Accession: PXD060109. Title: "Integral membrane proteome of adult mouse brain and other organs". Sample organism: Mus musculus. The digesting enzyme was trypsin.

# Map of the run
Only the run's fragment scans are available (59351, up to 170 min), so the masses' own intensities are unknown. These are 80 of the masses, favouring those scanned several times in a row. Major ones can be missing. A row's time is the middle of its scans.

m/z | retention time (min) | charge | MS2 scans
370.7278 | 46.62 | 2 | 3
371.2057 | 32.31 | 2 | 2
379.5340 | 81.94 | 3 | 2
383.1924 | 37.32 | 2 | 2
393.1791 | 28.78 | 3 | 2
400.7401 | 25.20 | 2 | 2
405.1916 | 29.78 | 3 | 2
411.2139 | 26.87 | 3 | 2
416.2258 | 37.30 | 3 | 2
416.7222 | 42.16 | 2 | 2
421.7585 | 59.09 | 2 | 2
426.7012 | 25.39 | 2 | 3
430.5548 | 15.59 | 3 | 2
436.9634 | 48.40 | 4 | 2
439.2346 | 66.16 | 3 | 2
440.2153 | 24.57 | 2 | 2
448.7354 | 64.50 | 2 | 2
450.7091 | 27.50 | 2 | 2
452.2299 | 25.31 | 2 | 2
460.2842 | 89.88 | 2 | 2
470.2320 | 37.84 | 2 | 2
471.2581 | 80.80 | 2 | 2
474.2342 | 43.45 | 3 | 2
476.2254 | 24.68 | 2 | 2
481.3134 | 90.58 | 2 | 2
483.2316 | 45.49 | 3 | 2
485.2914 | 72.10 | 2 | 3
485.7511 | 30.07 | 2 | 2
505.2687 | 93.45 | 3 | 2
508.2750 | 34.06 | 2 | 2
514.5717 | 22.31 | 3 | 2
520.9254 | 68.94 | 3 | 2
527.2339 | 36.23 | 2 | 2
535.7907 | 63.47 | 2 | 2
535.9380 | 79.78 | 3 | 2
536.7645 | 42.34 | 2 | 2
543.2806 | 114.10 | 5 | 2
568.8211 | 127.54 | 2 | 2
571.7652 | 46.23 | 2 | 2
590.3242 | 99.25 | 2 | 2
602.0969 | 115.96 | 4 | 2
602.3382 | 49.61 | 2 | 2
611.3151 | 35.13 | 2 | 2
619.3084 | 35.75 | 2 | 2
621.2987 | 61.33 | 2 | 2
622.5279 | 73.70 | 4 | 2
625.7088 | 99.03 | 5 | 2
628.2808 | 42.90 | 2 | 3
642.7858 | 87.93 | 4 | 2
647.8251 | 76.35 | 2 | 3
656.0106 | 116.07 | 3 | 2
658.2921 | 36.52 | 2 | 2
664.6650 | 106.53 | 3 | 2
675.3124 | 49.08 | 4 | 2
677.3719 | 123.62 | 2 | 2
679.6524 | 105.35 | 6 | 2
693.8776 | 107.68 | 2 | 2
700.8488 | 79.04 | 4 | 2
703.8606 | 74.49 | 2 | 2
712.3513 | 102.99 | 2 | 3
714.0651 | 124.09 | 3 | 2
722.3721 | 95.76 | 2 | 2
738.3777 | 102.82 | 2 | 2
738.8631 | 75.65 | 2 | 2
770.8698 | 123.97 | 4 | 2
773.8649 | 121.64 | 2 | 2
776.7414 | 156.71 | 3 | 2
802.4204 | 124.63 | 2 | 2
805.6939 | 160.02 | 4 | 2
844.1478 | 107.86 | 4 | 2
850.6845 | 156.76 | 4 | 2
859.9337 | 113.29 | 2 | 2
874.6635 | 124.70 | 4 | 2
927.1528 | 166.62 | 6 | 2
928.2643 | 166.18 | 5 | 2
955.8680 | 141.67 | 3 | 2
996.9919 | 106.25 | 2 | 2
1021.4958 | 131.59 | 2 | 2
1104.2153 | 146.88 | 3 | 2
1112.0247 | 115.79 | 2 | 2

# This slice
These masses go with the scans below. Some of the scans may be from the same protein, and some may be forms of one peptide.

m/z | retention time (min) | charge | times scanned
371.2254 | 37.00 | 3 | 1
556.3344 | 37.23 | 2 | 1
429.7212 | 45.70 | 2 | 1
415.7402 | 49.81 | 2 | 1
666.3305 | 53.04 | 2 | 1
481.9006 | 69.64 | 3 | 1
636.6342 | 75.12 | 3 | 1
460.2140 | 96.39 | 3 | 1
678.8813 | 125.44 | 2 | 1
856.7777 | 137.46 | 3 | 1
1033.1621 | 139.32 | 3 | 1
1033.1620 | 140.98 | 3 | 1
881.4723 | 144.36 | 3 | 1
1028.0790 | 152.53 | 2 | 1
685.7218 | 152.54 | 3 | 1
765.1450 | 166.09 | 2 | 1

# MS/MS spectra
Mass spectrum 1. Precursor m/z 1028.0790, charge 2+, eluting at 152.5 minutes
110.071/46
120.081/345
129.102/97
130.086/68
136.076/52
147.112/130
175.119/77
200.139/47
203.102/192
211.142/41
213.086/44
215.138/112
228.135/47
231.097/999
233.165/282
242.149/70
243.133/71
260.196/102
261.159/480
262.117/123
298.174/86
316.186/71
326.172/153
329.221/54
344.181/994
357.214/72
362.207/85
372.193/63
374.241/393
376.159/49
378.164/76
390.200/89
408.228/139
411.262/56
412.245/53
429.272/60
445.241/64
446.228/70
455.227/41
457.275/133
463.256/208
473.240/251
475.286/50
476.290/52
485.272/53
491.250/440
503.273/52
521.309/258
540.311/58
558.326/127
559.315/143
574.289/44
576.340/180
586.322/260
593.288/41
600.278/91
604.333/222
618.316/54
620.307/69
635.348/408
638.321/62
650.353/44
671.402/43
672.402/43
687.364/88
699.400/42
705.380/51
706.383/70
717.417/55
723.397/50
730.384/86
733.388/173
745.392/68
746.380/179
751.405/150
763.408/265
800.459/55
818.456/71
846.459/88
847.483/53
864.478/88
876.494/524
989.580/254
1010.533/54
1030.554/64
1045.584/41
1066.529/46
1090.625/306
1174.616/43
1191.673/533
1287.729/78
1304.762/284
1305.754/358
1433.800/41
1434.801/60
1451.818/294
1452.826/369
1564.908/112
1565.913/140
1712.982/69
Likeliest peptide: TELFLFLTTILQNFNLK
Est. probability: 99%
Ions assigned: 120.08 (F immonium); 129.10 (y1-H2O+); 130.09 (y1-NH3+); 147.11 (y1+); 200.14 (internal NL-CO); 203.10 (a2+); 213.09 (b2-H2O+); 215.14 (internal LT); 228.14 (internal NL); 231.10 (b2+); 233.17 (internal LF-CO); 242.15 (internal LQ); 243.13 (internal EL); 260.20 (y2+); 261.16 (internal LF); 262.12 (internal NF); 316.19 (a3+); 326.17 (b3-H2O+); 344.18 (b3+); 357.21 (y3-NH3+); 362.21 (internal FLT); 372.19 (internal ELF-H2O); 374.24 (y3+); 376.16 (internal NFN); 390.20 (internal ELF); 408.23 (internal FLF); 429.27 (internal LTTI); 463.26 (a4+); 473.24 (b4-H2O+); 491.25 (b4+); 521.31 (y4+); 576.34 (a5+); 586.32 (b5-H2O+); 604.33 (b5+); 635.35 (y5+); 717.42 (y12-H2O++); 733.39 (b6-H2O+); 746.38 (y6-NH3+); 751.41 (b6+); 763.41 (y6+); 847.48 (y14-H2O++); 864.48 (b7+); 876.49 (y7+); 989.58 (y8+); 1090.63 (y9+); 1191.67 (y10+); 1287.73 (y11-NH3+); 1304.76 (y11+); 1433.80 (y12-H2O+); 1434.80 (y12-NH3+); 1451.82 (y12+); 1452.83 (y12+ 13C); 1564.91 (y13+); 1565.91 (y13+ 13C)

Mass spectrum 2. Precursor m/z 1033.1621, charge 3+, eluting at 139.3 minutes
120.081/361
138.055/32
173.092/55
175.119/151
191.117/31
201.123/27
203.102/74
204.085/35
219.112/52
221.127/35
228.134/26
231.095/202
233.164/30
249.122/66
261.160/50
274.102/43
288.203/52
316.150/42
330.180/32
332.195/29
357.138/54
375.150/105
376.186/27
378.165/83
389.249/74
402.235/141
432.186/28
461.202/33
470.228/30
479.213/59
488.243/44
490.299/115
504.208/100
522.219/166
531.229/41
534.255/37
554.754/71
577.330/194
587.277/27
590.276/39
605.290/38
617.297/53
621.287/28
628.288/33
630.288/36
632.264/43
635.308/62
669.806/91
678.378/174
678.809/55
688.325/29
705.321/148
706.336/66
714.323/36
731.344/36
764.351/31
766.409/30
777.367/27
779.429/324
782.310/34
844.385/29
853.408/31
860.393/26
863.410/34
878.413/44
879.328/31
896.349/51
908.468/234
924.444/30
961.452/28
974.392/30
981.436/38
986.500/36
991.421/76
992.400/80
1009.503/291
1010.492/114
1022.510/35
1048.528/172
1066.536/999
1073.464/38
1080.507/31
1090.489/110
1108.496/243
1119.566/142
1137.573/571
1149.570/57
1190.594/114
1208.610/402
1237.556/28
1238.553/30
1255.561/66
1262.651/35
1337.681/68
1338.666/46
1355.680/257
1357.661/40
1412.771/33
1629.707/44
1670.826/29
Likeliest peptide: TEFTC[Carbamidomethyl]ENLIFTASDLFAAGTETTSTTLR
Est. probability: 99%
Ions assigned: 120.08 (F immonium); 173.09 (internal TA); 175.12 (y1+); 191.12 (internal FA-CO); 203.10 (a2+); 219.11 (internal FA); 221.13 (internal FT-CO); 228.13 (internal NL); 231.10 (b2+); 233.16 (internal IF-CO); 249.12 (internal FT); 261.16 (internal IF); 274.10 (internal ASD); 288.20 (y2+); 316.15 (internal SDL); 332.20 (internal LFA); 375.15 (internal TASD); 376.19 (internal DLF); 378.17 (b3+); 389.25 (y3+); 461.20 (b4-H2O+); 479.21 (b4+); 490.30 (y4+); 577.33 (y5+); 678.38 (y6+); 779.43 (y7+); 908.47 (y8+); 1048.53 (y10-H2O+); 1066.54 (y10+); 1080.51 (a9+); 1090.49 (b9-H2O+); 1108.50 (b9+); 1119.57 (y11-H2O+); 1137.57 (y11+); 1190.59 (y12-H2O+); 1208.61 (y12+); 1237.56 (b10-H2O+); 1238.55 (b10-H2O+ 13C); 1255.56 (b10+); 1355.68 (y13+); 1629.71 (b14+); 1670.83 (y16+)

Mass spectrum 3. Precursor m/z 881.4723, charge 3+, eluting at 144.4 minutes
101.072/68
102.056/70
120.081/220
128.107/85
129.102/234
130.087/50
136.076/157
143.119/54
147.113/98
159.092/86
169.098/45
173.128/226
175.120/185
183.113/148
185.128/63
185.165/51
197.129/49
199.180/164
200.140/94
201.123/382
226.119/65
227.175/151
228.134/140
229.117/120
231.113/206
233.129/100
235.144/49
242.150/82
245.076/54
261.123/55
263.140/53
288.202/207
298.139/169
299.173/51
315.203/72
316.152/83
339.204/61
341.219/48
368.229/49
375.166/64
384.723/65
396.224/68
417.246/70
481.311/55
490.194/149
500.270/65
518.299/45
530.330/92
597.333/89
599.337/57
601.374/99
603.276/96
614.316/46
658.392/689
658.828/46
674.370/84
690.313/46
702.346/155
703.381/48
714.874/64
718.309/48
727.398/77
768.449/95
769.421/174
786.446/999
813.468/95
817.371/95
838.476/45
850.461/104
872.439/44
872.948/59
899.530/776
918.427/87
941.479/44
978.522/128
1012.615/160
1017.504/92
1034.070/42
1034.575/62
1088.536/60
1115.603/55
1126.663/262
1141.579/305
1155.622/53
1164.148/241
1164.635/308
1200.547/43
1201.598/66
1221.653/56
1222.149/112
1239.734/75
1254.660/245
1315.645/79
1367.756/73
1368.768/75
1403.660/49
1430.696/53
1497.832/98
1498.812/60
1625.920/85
Likeliest peptide: VTDPYNDLVKEELNIIQGALELR
Est. probability: 99%
Ions assigned: 101.07 (Q immonium); 102.06 (E immonium); 136.08 (Y immonium); 173.13 (a2+); 175.12 (y1+); 183.11 (b2-H2O+); 185.13 (internal AL); 199.18 (internal II-CO); 200.14 (internal LN-CO); 201.12 (b2+); 227.18 (internal II); 228.13 (internal LN); 229.12 (internal DL); 233.13 (internal PY-CO); 242.15 (internal IQ); 261.12 (internal PY); 288.20 (y2+); 298.14 (b3-H2O+); 299.17 (internal IQG); 316.15 (b3+); 341.22 (internal LNI); 375.17 (internal PYN); 384.72 (y7-H2O++); 417.25 (y3+); 490.19 (internal DPYN); 500.27 (internal KEEL); 530.33 (y4+); 601.37 (y5+); 603.28 (internal PYNDL); 658.39 (y6+); 690.31 (b6+); 702.35 (b12++); 768.45 (y7-H2O+); 769.42 (y7-NH3+); 786.45 (y7+); 813.47 (y14++); 872.44 (b15++); 872.95 (b15++ 13C); 899.53 (y8+); 918.43 (b8+); 1012.62 (y9+); 1017.50 (b9+); 1034.07 (y18++); 1034.58 (y18++ 13C); 1115.60 (y19++); 1126.66 (y10+); 1155.62 (y20-NH3++); 1164.15 (y20++); 1221.65 (y21++); 1222.15 (y21++ 13C); 1239.73 (y11+); 1368.77 (y12+); 1403.66 (b12+); 1497.83 (y13+); 1625.92 (y14+)

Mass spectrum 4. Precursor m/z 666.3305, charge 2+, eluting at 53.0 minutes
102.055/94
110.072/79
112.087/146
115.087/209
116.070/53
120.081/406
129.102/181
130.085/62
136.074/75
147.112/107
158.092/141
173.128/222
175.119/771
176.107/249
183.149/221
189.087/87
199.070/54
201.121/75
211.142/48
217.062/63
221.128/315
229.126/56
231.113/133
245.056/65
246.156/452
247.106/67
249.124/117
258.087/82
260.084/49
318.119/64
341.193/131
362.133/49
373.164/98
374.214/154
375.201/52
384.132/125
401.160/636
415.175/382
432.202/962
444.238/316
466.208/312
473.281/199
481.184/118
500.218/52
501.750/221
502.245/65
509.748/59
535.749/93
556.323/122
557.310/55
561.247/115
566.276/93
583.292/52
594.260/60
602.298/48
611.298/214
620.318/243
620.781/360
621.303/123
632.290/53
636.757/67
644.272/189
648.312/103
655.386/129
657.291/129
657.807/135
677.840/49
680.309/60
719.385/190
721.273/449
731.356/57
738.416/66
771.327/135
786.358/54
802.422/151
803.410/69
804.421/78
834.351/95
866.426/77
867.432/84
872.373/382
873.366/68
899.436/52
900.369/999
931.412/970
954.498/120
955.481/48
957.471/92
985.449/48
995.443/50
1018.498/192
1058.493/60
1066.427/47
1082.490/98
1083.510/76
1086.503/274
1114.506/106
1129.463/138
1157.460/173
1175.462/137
Likeliest peptide: SIEDRVQEEAR
Est. probability: 99%
Ions assigned: 102.06 (E immonium); 112.09 (R-NH3 immonium); 158.09 (y1-NH3+); 173.13 (a2+); 175.12 (y1+); 201.12 (b2+); 229.13 (y2-NH3+); 246.16 (y2+); 375.20 (y3+); 444.24 (y7++); 501.75 (y8++); 566.28 (y9++); 583.29 (b5-H2O+); 632.29 (y5+); 657.81 (precursor-NH3++); 731.36 (y6+); 957.47 (b8+); 1086.50 (b9+); 1114.51 (y9-NH3+)

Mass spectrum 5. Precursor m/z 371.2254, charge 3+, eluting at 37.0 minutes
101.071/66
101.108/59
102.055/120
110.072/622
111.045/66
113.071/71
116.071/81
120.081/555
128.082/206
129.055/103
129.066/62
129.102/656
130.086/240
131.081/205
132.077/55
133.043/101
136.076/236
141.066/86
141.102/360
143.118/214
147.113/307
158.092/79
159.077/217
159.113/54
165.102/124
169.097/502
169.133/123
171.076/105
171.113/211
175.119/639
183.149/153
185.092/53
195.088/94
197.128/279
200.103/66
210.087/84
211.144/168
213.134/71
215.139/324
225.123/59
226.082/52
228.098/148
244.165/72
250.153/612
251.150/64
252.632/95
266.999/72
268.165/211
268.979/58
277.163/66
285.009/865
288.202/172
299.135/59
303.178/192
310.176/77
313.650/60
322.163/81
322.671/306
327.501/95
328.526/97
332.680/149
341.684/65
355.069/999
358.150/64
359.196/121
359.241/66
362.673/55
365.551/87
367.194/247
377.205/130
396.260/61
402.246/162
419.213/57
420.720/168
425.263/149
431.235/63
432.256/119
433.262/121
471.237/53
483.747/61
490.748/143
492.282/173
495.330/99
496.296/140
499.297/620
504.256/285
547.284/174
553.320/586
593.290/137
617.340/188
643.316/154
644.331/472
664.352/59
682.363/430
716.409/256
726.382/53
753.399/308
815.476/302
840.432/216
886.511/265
Likeliest peptide: KPAVVLHGYK
Est. probability: 99%
Ions assigned: 101.11 (a1+); 110.07 (H immonium); 129.10 (y1-H2O+); 130.09 (y1-NH3+); 136.08 (Y immonium); 147.11 (y1+); 252.63 (y4++); 310.18 (y2+); 328.53 (y9+++); 365.55 (precursor-NH3+++); 367.19 (y3+); 396.26 (b4+); 492.28 (y9++); 495.33 (b5+); 504.26 (y4+); 617.34 (y5+); 716.41 (y6+); 815.48 (y7+); 886.51 (y8+)
Probable co-eluting peptide: LGTSAEGAHLR/3 at m/z 371.20, with 171.11 (b2+); 175.12 (y1+); 288.20 (y2+); 425.26 (y3+); 496.30 (y4+); 553.32 (y5+); 682.36 (y6+); 753.40 (y7+); 840.43 (y8+)

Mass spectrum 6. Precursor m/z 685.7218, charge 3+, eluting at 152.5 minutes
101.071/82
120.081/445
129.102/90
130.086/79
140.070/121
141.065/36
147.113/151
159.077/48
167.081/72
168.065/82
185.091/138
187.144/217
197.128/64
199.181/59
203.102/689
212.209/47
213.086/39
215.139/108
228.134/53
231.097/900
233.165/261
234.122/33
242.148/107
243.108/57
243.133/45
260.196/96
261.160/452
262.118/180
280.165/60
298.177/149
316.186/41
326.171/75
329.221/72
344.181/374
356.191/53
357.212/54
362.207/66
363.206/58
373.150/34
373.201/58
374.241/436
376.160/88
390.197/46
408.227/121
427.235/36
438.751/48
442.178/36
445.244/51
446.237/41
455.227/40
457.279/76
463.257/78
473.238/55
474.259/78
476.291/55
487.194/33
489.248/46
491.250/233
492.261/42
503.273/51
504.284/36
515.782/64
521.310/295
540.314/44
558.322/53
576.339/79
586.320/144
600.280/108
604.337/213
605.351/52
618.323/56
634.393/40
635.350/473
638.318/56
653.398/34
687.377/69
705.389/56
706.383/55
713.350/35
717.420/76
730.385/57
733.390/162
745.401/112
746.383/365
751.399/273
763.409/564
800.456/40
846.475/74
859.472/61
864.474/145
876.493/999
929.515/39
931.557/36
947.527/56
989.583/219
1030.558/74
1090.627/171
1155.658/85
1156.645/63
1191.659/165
Same neutral mass as scan 1, at another charge and at about the same time. The peaks in common include scan 1's y3+, y4+, y5+, y6+, y7+, y8+, y9+ and y10+.
Likeliest peptide: TELFLFLTTILQNFNLK
Est. probability: 99%
Ions assigned: 101.07 (Q immonium); 120.08 (F immonium); 129.10 (y1-H2O+); 130.09 (y1-NH3+); 147.11 (y1+); 187.14 (internal LT-CO); 197.13 (internal LT-H2O); 203.10 (a2+); 213.09 (b2-H2O+); 215.14 (internal LT); 228.13 (internal NL); 231.10 (b2+); 234.12 (internal NF-CO); 242.15 (internal LQ); 243.11 (internal QN); 243.13 (internal EL); 260.20 (y2+); 261.16 (y4++); 262.12 (internal NF); 316.19 (a3+); 326.17 (b3-H2O+); 344.18 (b3+); 356.19 (internal LQN); 357.21 (y3-NH3+); 362.21 (internal FLT); 374.24 (y3+); 376.16 (internal NFN); 408.23 (internal FLF); 438.75 (y7++); 463.26 (a4+); 473.24 (b4-H2O+); 489.25 (internal NFNL); 491.25 (b4+); 504.28 (y4-NH3+); 521.31 (y4+); 576.34 (a5+); 586.32 (b5-H2O+); 604.34 (b5+); 618.32 (y5-NH3+); 635.35 (y5+); 717.42 (y12-H2O++); 733.39 (b6-H2O+); 746.38 (y6-NH3+); 751.40 (b6+); 763.41 (y6+); 846.48 (b7-H2O+); 859.47 (y7-NH3+); 864.47 (b7+); 876.49 (y7+); 947.53 (b8-H2O+); 989.58 (y8+); 1090.63 (y9+); 1191.66 (y10+)

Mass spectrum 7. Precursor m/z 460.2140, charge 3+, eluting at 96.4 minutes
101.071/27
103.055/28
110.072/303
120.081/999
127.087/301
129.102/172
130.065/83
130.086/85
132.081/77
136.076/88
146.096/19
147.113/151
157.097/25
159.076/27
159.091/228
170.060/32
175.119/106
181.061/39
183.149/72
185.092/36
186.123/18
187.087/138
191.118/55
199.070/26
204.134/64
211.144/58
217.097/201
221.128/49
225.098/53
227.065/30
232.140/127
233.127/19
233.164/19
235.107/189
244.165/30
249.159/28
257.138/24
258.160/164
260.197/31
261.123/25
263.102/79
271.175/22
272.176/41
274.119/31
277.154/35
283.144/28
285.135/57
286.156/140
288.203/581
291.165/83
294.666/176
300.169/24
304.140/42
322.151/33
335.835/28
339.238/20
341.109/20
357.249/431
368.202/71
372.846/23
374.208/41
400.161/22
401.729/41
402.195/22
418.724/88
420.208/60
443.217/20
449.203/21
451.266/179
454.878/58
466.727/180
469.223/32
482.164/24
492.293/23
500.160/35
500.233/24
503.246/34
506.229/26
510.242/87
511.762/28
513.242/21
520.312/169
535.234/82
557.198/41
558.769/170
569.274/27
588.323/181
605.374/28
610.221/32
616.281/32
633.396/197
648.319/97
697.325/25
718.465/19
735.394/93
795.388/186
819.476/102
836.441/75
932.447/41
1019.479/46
Likeliest peptide: FDPSHFLDESGK
Est. probability: 99%
Ions assigned: 110.07 (H immonium); 120.08 (F immonium); 129.10 (y1-H2O+); 130.09 (y1-NH3+); 147.11 (y1+); 186.12 (y2-H2O+); 204.13 (y2+); 235.11 (a2+); 263.10 (b2+); 291.17 (y3+); 304.14 (internal PSH-H2O); 322.15 (internal PSH); 372.85 (y10+++); 402.20 (y4-H2O+); 420.21 (y4+); 466.73 (y8++); 510.24 (y9++); 513.24 (internal HFLD); 535.23 (y5+); 558.77 (y10++); 616.28 (y11++); 648.32 (y6+); 697.33 (internal PSHFLD); 795.39 (y7+); 932.45 (y8+); 1019.48 (y9+)
Probable co-eluting peptide: VWIYPIK/2 at m/z 459.78, with 260.20 (y2+); 286.16 (b2+); 357.25 (y3+); 520.31 (y4+); 633.40 (y5+); 819.48 (y6+)

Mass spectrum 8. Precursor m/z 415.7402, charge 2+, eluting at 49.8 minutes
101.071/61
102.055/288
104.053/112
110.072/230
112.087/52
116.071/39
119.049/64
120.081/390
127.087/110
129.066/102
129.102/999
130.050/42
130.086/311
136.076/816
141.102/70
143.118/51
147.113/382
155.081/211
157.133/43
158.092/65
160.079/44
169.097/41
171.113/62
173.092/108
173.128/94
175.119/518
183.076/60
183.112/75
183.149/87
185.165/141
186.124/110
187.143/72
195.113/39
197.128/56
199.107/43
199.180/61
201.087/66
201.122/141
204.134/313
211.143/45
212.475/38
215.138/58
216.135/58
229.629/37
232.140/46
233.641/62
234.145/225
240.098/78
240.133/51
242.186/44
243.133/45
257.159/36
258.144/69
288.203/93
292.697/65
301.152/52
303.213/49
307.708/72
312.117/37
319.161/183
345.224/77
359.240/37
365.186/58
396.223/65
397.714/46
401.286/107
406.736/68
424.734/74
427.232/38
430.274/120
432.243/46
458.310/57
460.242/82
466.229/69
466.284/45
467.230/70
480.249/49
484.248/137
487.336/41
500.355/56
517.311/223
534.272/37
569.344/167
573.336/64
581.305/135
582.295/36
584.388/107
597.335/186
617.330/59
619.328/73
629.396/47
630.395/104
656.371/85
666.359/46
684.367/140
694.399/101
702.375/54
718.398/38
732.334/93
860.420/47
Likeliest peptide: KELDGLR
Est. probability: 90%
Ions assigned: 102.06 (E immonium); 112.09 (R-NH3 immonium); 158.09 (y1-NH3+); 175.12 (y1+); 240.13 (b2-H2O+); 258.14 (b2+); 288.20 (y2+); 345.22 (y3+); 406.74 (precursor-H2O++); 573.34 (y5+); 684.37 (y6-H2O+); 702.38 (y6+)

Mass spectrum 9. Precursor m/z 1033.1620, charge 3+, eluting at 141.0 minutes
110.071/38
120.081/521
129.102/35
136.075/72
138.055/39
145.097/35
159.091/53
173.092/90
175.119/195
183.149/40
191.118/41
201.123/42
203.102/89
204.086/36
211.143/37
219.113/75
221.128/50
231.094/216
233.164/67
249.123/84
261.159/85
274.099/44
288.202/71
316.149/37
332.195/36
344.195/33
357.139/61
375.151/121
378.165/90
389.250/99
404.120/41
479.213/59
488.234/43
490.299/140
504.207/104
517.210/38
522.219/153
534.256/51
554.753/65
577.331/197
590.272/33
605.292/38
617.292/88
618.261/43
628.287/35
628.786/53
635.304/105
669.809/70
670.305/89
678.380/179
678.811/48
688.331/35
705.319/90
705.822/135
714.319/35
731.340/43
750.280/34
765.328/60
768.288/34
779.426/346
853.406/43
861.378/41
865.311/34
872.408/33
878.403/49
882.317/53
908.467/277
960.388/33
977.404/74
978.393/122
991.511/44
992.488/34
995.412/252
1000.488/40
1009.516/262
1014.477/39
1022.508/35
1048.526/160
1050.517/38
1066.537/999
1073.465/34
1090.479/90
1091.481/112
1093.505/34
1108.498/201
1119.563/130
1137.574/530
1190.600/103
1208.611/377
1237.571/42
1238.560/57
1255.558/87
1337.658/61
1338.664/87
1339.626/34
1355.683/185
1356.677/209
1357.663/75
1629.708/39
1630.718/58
The same precursor as scan 2, but 2 min later. Shared peaks include that scan's y5+, y6+, y7+, y8+, y10+, y11+, y12+ and y13+.
Likeliest peptide: TEFTC[Carbamidomethyl]ENLIFTASDLFAAGTETTSTTLR
Est. probability: 99%
Ions assigned: 120.08 (F immonium); 145.10 (internal TA-CO); 173.09 (internal TA); 175.12 (y1+); 191.12 (internal FA-CO); 203.10 (a2+); 219.11 (internal FA); 221.13 (internal FT-CO); 231.09 (b2+); 233.16 (internal IF-CO); 249.12 (internal FT); 261.16 (internal IF); 288.20 (y2+); 316.15 (internal SDL); 332.20 (internal LFA); 375.15 (internal TASD); 378.17 (b3+); 389.25 (y3+); 479.21 (b4+); 490.30 (y4+); 517.21 (internal C[Carbamidomethyl]ENL); 577.33 (y5+); 678.38 (y6+); 750.28 (b6-H2O+); 768.29 (b6+); 779.43 (y7+); 865.31 (b7-NH3+); 908.47 (y8+); 977.40 (b8-H2O+); 978.39 (b8-NH3+); 991.51 (y9-H2O+); 992.49 (y9-NH3+); 995.41 (b8+); 1009.52 (y9+); 1048.53 (y10-H2O+); 1066.54 (y10+); 1090.48 (b9-H2O+); 1091.48 (b9-NH3+); 1108.50 (b9+); 1119.56 (y11-H2O+); 1137.57 (y11+); 1190.60 (y12-H2O+); 1208.61 (y12+); 1255.56 (b10+); 1337.66 (y13-H2O+); 1338.66 (y13-NH3+); 1355.68 (y13+); 1356.68 (y13+ 13C); 1629.71 (b14+); 1630.72 (b14+ 13C)

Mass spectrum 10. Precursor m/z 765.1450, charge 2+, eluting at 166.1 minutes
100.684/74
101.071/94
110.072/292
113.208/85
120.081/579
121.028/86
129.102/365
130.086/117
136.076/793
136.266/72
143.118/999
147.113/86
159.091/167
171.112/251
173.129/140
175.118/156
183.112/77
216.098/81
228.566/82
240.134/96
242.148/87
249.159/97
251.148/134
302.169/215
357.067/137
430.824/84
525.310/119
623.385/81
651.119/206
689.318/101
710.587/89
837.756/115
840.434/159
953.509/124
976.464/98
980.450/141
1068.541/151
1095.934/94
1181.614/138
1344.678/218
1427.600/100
Likeliest peptide: unidentified

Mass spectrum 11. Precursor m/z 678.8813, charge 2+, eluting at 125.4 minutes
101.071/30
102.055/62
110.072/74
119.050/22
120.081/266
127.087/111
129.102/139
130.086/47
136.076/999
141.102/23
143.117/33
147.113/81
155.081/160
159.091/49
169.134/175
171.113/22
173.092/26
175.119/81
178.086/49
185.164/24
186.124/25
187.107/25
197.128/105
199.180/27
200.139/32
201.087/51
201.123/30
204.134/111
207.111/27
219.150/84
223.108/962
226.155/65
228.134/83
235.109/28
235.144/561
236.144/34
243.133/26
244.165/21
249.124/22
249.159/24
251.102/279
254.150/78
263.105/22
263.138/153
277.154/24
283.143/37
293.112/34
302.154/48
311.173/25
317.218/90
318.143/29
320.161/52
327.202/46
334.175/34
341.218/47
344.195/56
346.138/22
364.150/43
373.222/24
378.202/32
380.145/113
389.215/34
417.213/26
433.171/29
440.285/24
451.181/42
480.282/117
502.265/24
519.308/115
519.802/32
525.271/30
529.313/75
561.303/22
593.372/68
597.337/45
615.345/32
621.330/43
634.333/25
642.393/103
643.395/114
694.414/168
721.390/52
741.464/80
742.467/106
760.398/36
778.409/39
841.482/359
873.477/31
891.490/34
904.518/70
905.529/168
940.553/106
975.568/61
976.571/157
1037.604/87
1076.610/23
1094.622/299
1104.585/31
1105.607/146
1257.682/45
Likeliest peptide: VYGPVFTLYLGK
Est. probability: 99%
Ions assigned: 120.08 (F immonium); 127.09 (internal GP-CO); 129.10 (y1-H2O+); 130.09 (y1-NH3+); 136.08 (Y immonium); 143.12 (internal LG-CO); 147.11 (y1+); 155.08 (internal GP); 169.13 (internal PV-CO); 171.11 (internal LG); 186.12 (y2-H2O+); 187.11 (y2-NH3+); 197.13 (internal PV); 204.13 (y2+); 235.14 (a2+); 249.12 (internal FT); 249.16 (internal LY-CO); 254.15 (internal GPV); 263.14 (b2+); 277.15 (internal LY); 302.15 (b3-H2O+); 317.22 (y3+); 318.14 (internal YGP); 320.16 (b3+); 334.18 (internal YLG); 344.20 (internal PVF); 378.20 (internal TLY); 389.22 (a4+); 417.21 (b4+); 480.28 (y4+); 519.31 (y9++); 525.27 (internal FTLY); 593.37 (y5+); 694.41 (y6+); 721.39 (internal PVFTLY); 841.48 (y7+); 940.55 (y8+); 1037.60 (y9+); 1076.61 (y10-H2O+); 1094.62 (y10+); 1257.68 (y11+)

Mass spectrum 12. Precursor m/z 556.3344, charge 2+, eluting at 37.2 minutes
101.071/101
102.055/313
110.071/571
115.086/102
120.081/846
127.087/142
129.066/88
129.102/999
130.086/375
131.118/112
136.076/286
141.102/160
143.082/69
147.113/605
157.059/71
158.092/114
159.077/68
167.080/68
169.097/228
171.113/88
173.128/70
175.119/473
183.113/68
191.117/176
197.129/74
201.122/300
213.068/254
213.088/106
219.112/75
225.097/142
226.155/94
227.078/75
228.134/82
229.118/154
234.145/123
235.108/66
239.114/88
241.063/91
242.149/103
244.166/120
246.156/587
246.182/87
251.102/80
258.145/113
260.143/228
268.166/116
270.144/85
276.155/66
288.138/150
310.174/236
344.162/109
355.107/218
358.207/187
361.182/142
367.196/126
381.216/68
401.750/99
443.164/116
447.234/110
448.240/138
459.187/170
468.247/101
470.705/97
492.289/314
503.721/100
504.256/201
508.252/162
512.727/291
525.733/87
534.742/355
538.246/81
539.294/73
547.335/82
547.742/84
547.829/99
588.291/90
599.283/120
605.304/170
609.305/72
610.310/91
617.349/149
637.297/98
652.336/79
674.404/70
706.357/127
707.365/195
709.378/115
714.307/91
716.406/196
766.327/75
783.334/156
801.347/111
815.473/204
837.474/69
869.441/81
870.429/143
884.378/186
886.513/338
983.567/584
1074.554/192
The same neutral mass as scan 5, at another charge and at about the same time. Shared peaks include scan 5's y2+, y3+, y4+, y5+, y6+, y7+, y8+ and y9++.
Likeliest peptide: KPAVVLHGYK
Est. probability: 99%
Ions assigned: 110.07 (H immonium); 129.10 (y1-H2O+); 130.09 (y1-NH3+); 136.08 (Y immonium); 147.11 (y1+); 226.16 (b2+); 268.17 (internal PAV); 310.17 (y2+); 367.20 (y3+); 401.75 (b8++); 492.29 (y9++); 504.26 (y4+); 547.34 (precursor-H2O++); 547.83 (precursor-NH3++); 617.35 (y5+); 716.41 (y6+); 815.47 (y7+); 886.51 (y8+); 983.57 (y9+)

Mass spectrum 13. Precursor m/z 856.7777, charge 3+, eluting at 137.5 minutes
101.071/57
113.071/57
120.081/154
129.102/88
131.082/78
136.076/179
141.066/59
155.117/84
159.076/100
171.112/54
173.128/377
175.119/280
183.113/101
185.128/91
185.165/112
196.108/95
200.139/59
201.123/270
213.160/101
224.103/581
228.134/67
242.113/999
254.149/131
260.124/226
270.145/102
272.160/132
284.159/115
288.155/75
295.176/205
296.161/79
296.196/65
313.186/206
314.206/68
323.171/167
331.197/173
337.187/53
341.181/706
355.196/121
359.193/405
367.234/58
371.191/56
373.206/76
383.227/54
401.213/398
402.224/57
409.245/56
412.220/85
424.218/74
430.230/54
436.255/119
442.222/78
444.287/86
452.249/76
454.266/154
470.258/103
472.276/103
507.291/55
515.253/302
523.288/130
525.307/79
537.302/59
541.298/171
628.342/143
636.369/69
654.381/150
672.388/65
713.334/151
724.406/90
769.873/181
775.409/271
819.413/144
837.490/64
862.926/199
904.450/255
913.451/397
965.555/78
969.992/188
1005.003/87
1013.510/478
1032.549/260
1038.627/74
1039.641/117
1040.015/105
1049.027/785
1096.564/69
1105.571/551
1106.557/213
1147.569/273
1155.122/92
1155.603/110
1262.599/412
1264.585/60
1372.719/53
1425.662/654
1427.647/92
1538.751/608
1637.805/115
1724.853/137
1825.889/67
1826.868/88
Likeliest peptide: GTTVIASLTSVLYDDKEFLNPER
Est. probability: 99%
Ions assigned: 120.08 (F immonium); 131.08 (a2+); 136.08 (Y immonium); 141.07 (b2-H2O+); 159.08 (b2+); 173.13 (internal TV-CO); 175.12 (y1+); 183.11 (internal TV-H2O); 185.13 (internal IA); 185.17 (internal VI-CO); 200.14 (internal LN-CO); 201.12 (internal TV); 213.16 (internal VI); 228.13 (internal LN); 242.11 (b3-H2O+); 254.15 (internal IAS-H2O); 260.12 (b3+); 270.15 (internal TSV-H2O); 272.16 (internal IAS); 288.16 (internal TSV); 296.20 (internal TVI-H2O); 314.21 (internal TVI); 331.20 (a4+); 341.18 (b4-H2O+); 359.19 (b4+); 373.21 (internal ASLT); 401.21 (y3+); 454.27 (b5-H2O+); 472.28 (b5+); 515.25 (y4+); 525.31 (b6-H2O+); 628.34 (y5+); 713.33 (y11++); 769.87 (y12++); 775.41 (y6+); 819.41 (y13++); 862.93 (y14++); 904.45 (y7+); 913.45 (y15++); 969.99 (y16++); 1005.00 (y17-NH3++); 1013.51 (y17++); 1032.55 (y8+); 1040.02 (y18-H2O++); 1049.03 (y18++); 1096.56 (y19-H2O++); 1105.57 (y19++); 1147.57 (y9+); 1262.60 (y10+); 1425.66 (y11+); 1538.75 (y12+); 1637.81 (y13+); 1724.85 (y14+); 1825.89 (y15+)

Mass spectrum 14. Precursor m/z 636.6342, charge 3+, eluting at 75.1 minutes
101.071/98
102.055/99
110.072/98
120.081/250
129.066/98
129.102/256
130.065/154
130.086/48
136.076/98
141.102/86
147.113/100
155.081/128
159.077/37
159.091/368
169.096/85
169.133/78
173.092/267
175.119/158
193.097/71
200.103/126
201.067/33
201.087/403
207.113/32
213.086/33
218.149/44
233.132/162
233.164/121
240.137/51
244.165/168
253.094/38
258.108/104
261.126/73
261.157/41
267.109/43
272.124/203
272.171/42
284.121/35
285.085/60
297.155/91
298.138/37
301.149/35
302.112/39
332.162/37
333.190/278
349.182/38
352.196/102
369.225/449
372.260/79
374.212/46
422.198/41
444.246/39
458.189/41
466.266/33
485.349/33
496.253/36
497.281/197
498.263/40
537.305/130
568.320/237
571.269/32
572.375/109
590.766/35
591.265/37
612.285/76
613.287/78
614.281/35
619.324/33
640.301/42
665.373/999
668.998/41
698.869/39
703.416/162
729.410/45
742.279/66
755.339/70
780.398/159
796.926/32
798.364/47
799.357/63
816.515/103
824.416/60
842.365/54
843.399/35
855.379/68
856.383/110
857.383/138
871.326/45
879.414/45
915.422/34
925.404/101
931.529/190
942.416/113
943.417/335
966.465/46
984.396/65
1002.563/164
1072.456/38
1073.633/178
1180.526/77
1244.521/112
Likeliest peptide: none found
A peptide near this m/z would explain some peaks: AEAADLMSLKPK/2 at m/z 637.34, with 147.11 (y1+); 201.09 (b2+); 244.17 (y2+); 272.12 (b3+); 372.26 (y3+); 458.19 (b5+); 571.27 (b6+); 572.38 (y5+); 703.42 (y6+); 931.53 (y8+); 1002.56 (y9+)

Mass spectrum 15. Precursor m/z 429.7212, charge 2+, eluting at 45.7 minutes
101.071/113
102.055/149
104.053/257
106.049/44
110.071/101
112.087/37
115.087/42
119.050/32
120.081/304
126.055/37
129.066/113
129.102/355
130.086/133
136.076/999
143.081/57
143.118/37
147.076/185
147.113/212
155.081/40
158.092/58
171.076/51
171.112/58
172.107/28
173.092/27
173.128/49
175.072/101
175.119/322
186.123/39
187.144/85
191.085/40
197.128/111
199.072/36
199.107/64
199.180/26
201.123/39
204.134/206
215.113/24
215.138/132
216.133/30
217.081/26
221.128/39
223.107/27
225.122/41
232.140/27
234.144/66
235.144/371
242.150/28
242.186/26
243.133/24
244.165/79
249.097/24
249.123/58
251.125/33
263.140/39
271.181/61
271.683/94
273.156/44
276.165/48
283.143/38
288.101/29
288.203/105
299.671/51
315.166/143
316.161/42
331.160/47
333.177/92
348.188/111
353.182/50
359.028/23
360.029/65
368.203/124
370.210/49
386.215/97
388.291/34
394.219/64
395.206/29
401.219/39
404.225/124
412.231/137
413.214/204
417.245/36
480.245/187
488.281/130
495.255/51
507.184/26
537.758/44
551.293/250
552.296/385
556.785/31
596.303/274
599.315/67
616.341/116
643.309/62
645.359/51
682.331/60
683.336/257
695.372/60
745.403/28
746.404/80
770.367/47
Likeliest peptide: YVTFNSK
Est. probability: 99%
Ions assigned: 120.08 (F immonium); 129.10 (y1-H2O+); 130.09 (y1-NH3+); 136.08 (Y immonium); 147.11 (y1+); 216.13 (y2-H2O+); 234.14 (y2+); 235.14 (a2+); 263.14 (b2+); 331.16 (y3-NH3+); 348.19 (y3+); 495.26 (y4+); 596.30 (y5+); 695.37 (y6+)

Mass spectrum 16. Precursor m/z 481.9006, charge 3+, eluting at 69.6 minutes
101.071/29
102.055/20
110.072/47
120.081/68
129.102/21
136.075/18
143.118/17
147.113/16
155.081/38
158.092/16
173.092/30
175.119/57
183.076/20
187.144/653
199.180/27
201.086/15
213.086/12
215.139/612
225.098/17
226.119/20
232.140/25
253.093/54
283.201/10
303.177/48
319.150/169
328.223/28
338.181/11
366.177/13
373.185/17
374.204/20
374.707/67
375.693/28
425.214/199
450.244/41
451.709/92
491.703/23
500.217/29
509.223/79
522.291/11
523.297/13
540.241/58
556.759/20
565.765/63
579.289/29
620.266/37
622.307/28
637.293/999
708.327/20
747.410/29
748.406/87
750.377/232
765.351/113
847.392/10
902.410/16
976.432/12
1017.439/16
Likeliest peptide: EALIDHGEEFAGR
Est. probability: 99%
Ions assigned: 102.06 (a1+); 110.07 (H immonium); 120.08 (F immonium); 158.09 (y1-NH3+); 173.09 (a2+); 175.12 (y1+); 183.08 (b2-H2O+); 201.09 (b2+); 232.14 (y2+); 303.18 (y3+); 366.18 (internal IDH); 450.24 (y4+); 451.71 (y8++); 500.22 (y9-H2O++); 509.22 (y9++); 556.76 (y10-H2O++); 565.77 (y10++); 579.29 (y5+); 622.31 (y11++); 708.33 (y6+); 765.35 (y7+); 847.39 (b8-H2O+); 902.41 (y8+); 976.43 (b9-H2O+); 1017.44 (y9+)
Probable co-eluting peptide: TLIPDSYR/2 at m/z 482.76, with 215.14 (b2+); 328.22 (b3+); 338.18 (y2+); 425.21 (y3+); 540.24 (y4+); 637.29 (y5+); 750.38 (y6+)

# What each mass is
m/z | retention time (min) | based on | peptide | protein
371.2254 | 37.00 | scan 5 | KPAVVLHGYK | a variant or close relative of Cyp2c65
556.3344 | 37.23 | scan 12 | KPAVVLHGYK | a variant or close relative of Cyp2c65
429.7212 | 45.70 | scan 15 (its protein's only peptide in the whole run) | YVTFNSK | Slc38a1 (rests on one peptide)
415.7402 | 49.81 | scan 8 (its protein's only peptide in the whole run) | KELDGLR | Rab15 (rests on one peptide)
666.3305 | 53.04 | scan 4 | SIEDRVQEEAR | a variant or close relative of Cyp2c65
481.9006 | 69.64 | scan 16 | EALIDHGEEFAGR | a variant or close relative of Cyp2c65
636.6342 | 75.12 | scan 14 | unassigned | -
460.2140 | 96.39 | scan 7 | FDPSHFLDESGK | a variant or close relative of Cyp2c65
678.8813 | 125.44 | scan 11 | VYGPVFTLYLGK | a variant or close relative of Cyp2c65
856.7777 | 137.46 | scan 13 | GTTVIASLTSVLYDDKEFLNPER | a variant or close relative of Cyp2c65
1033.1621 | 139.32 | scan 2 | TEFTC[Carbamidomethyl]ENLIFTASDLFAAGTETTSTTLR | a variant or close relative of Cyp2c65
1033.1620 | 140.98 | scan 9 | TEFTC[Carbamidomethyl]ENLIFTASDLFAAGTETTSTTLR | a variant or close relative of Cyp2c65
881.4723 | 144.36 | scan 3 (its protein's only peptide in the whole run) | VTDPYNDLVKEELNIIQGALELR | Cnnm2 (rests on one peptide)
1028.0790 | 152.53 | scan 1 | TELFLFLTTILQNFNLK | a variant or close relative of Cyp2c65
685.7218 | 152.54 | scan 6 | TELFLFLTTILQNFNLK | a variant or close relative of Cyp2c65
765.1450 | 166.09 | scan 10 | unassigned | -

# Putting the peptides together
- Scans 1, 2, 4, 5, 6, 7, 9, 11, 12, 13 and 16: 8 peptides of unspecific monooxygenase (Cyp2c65, Q148B1) or of its close relatives.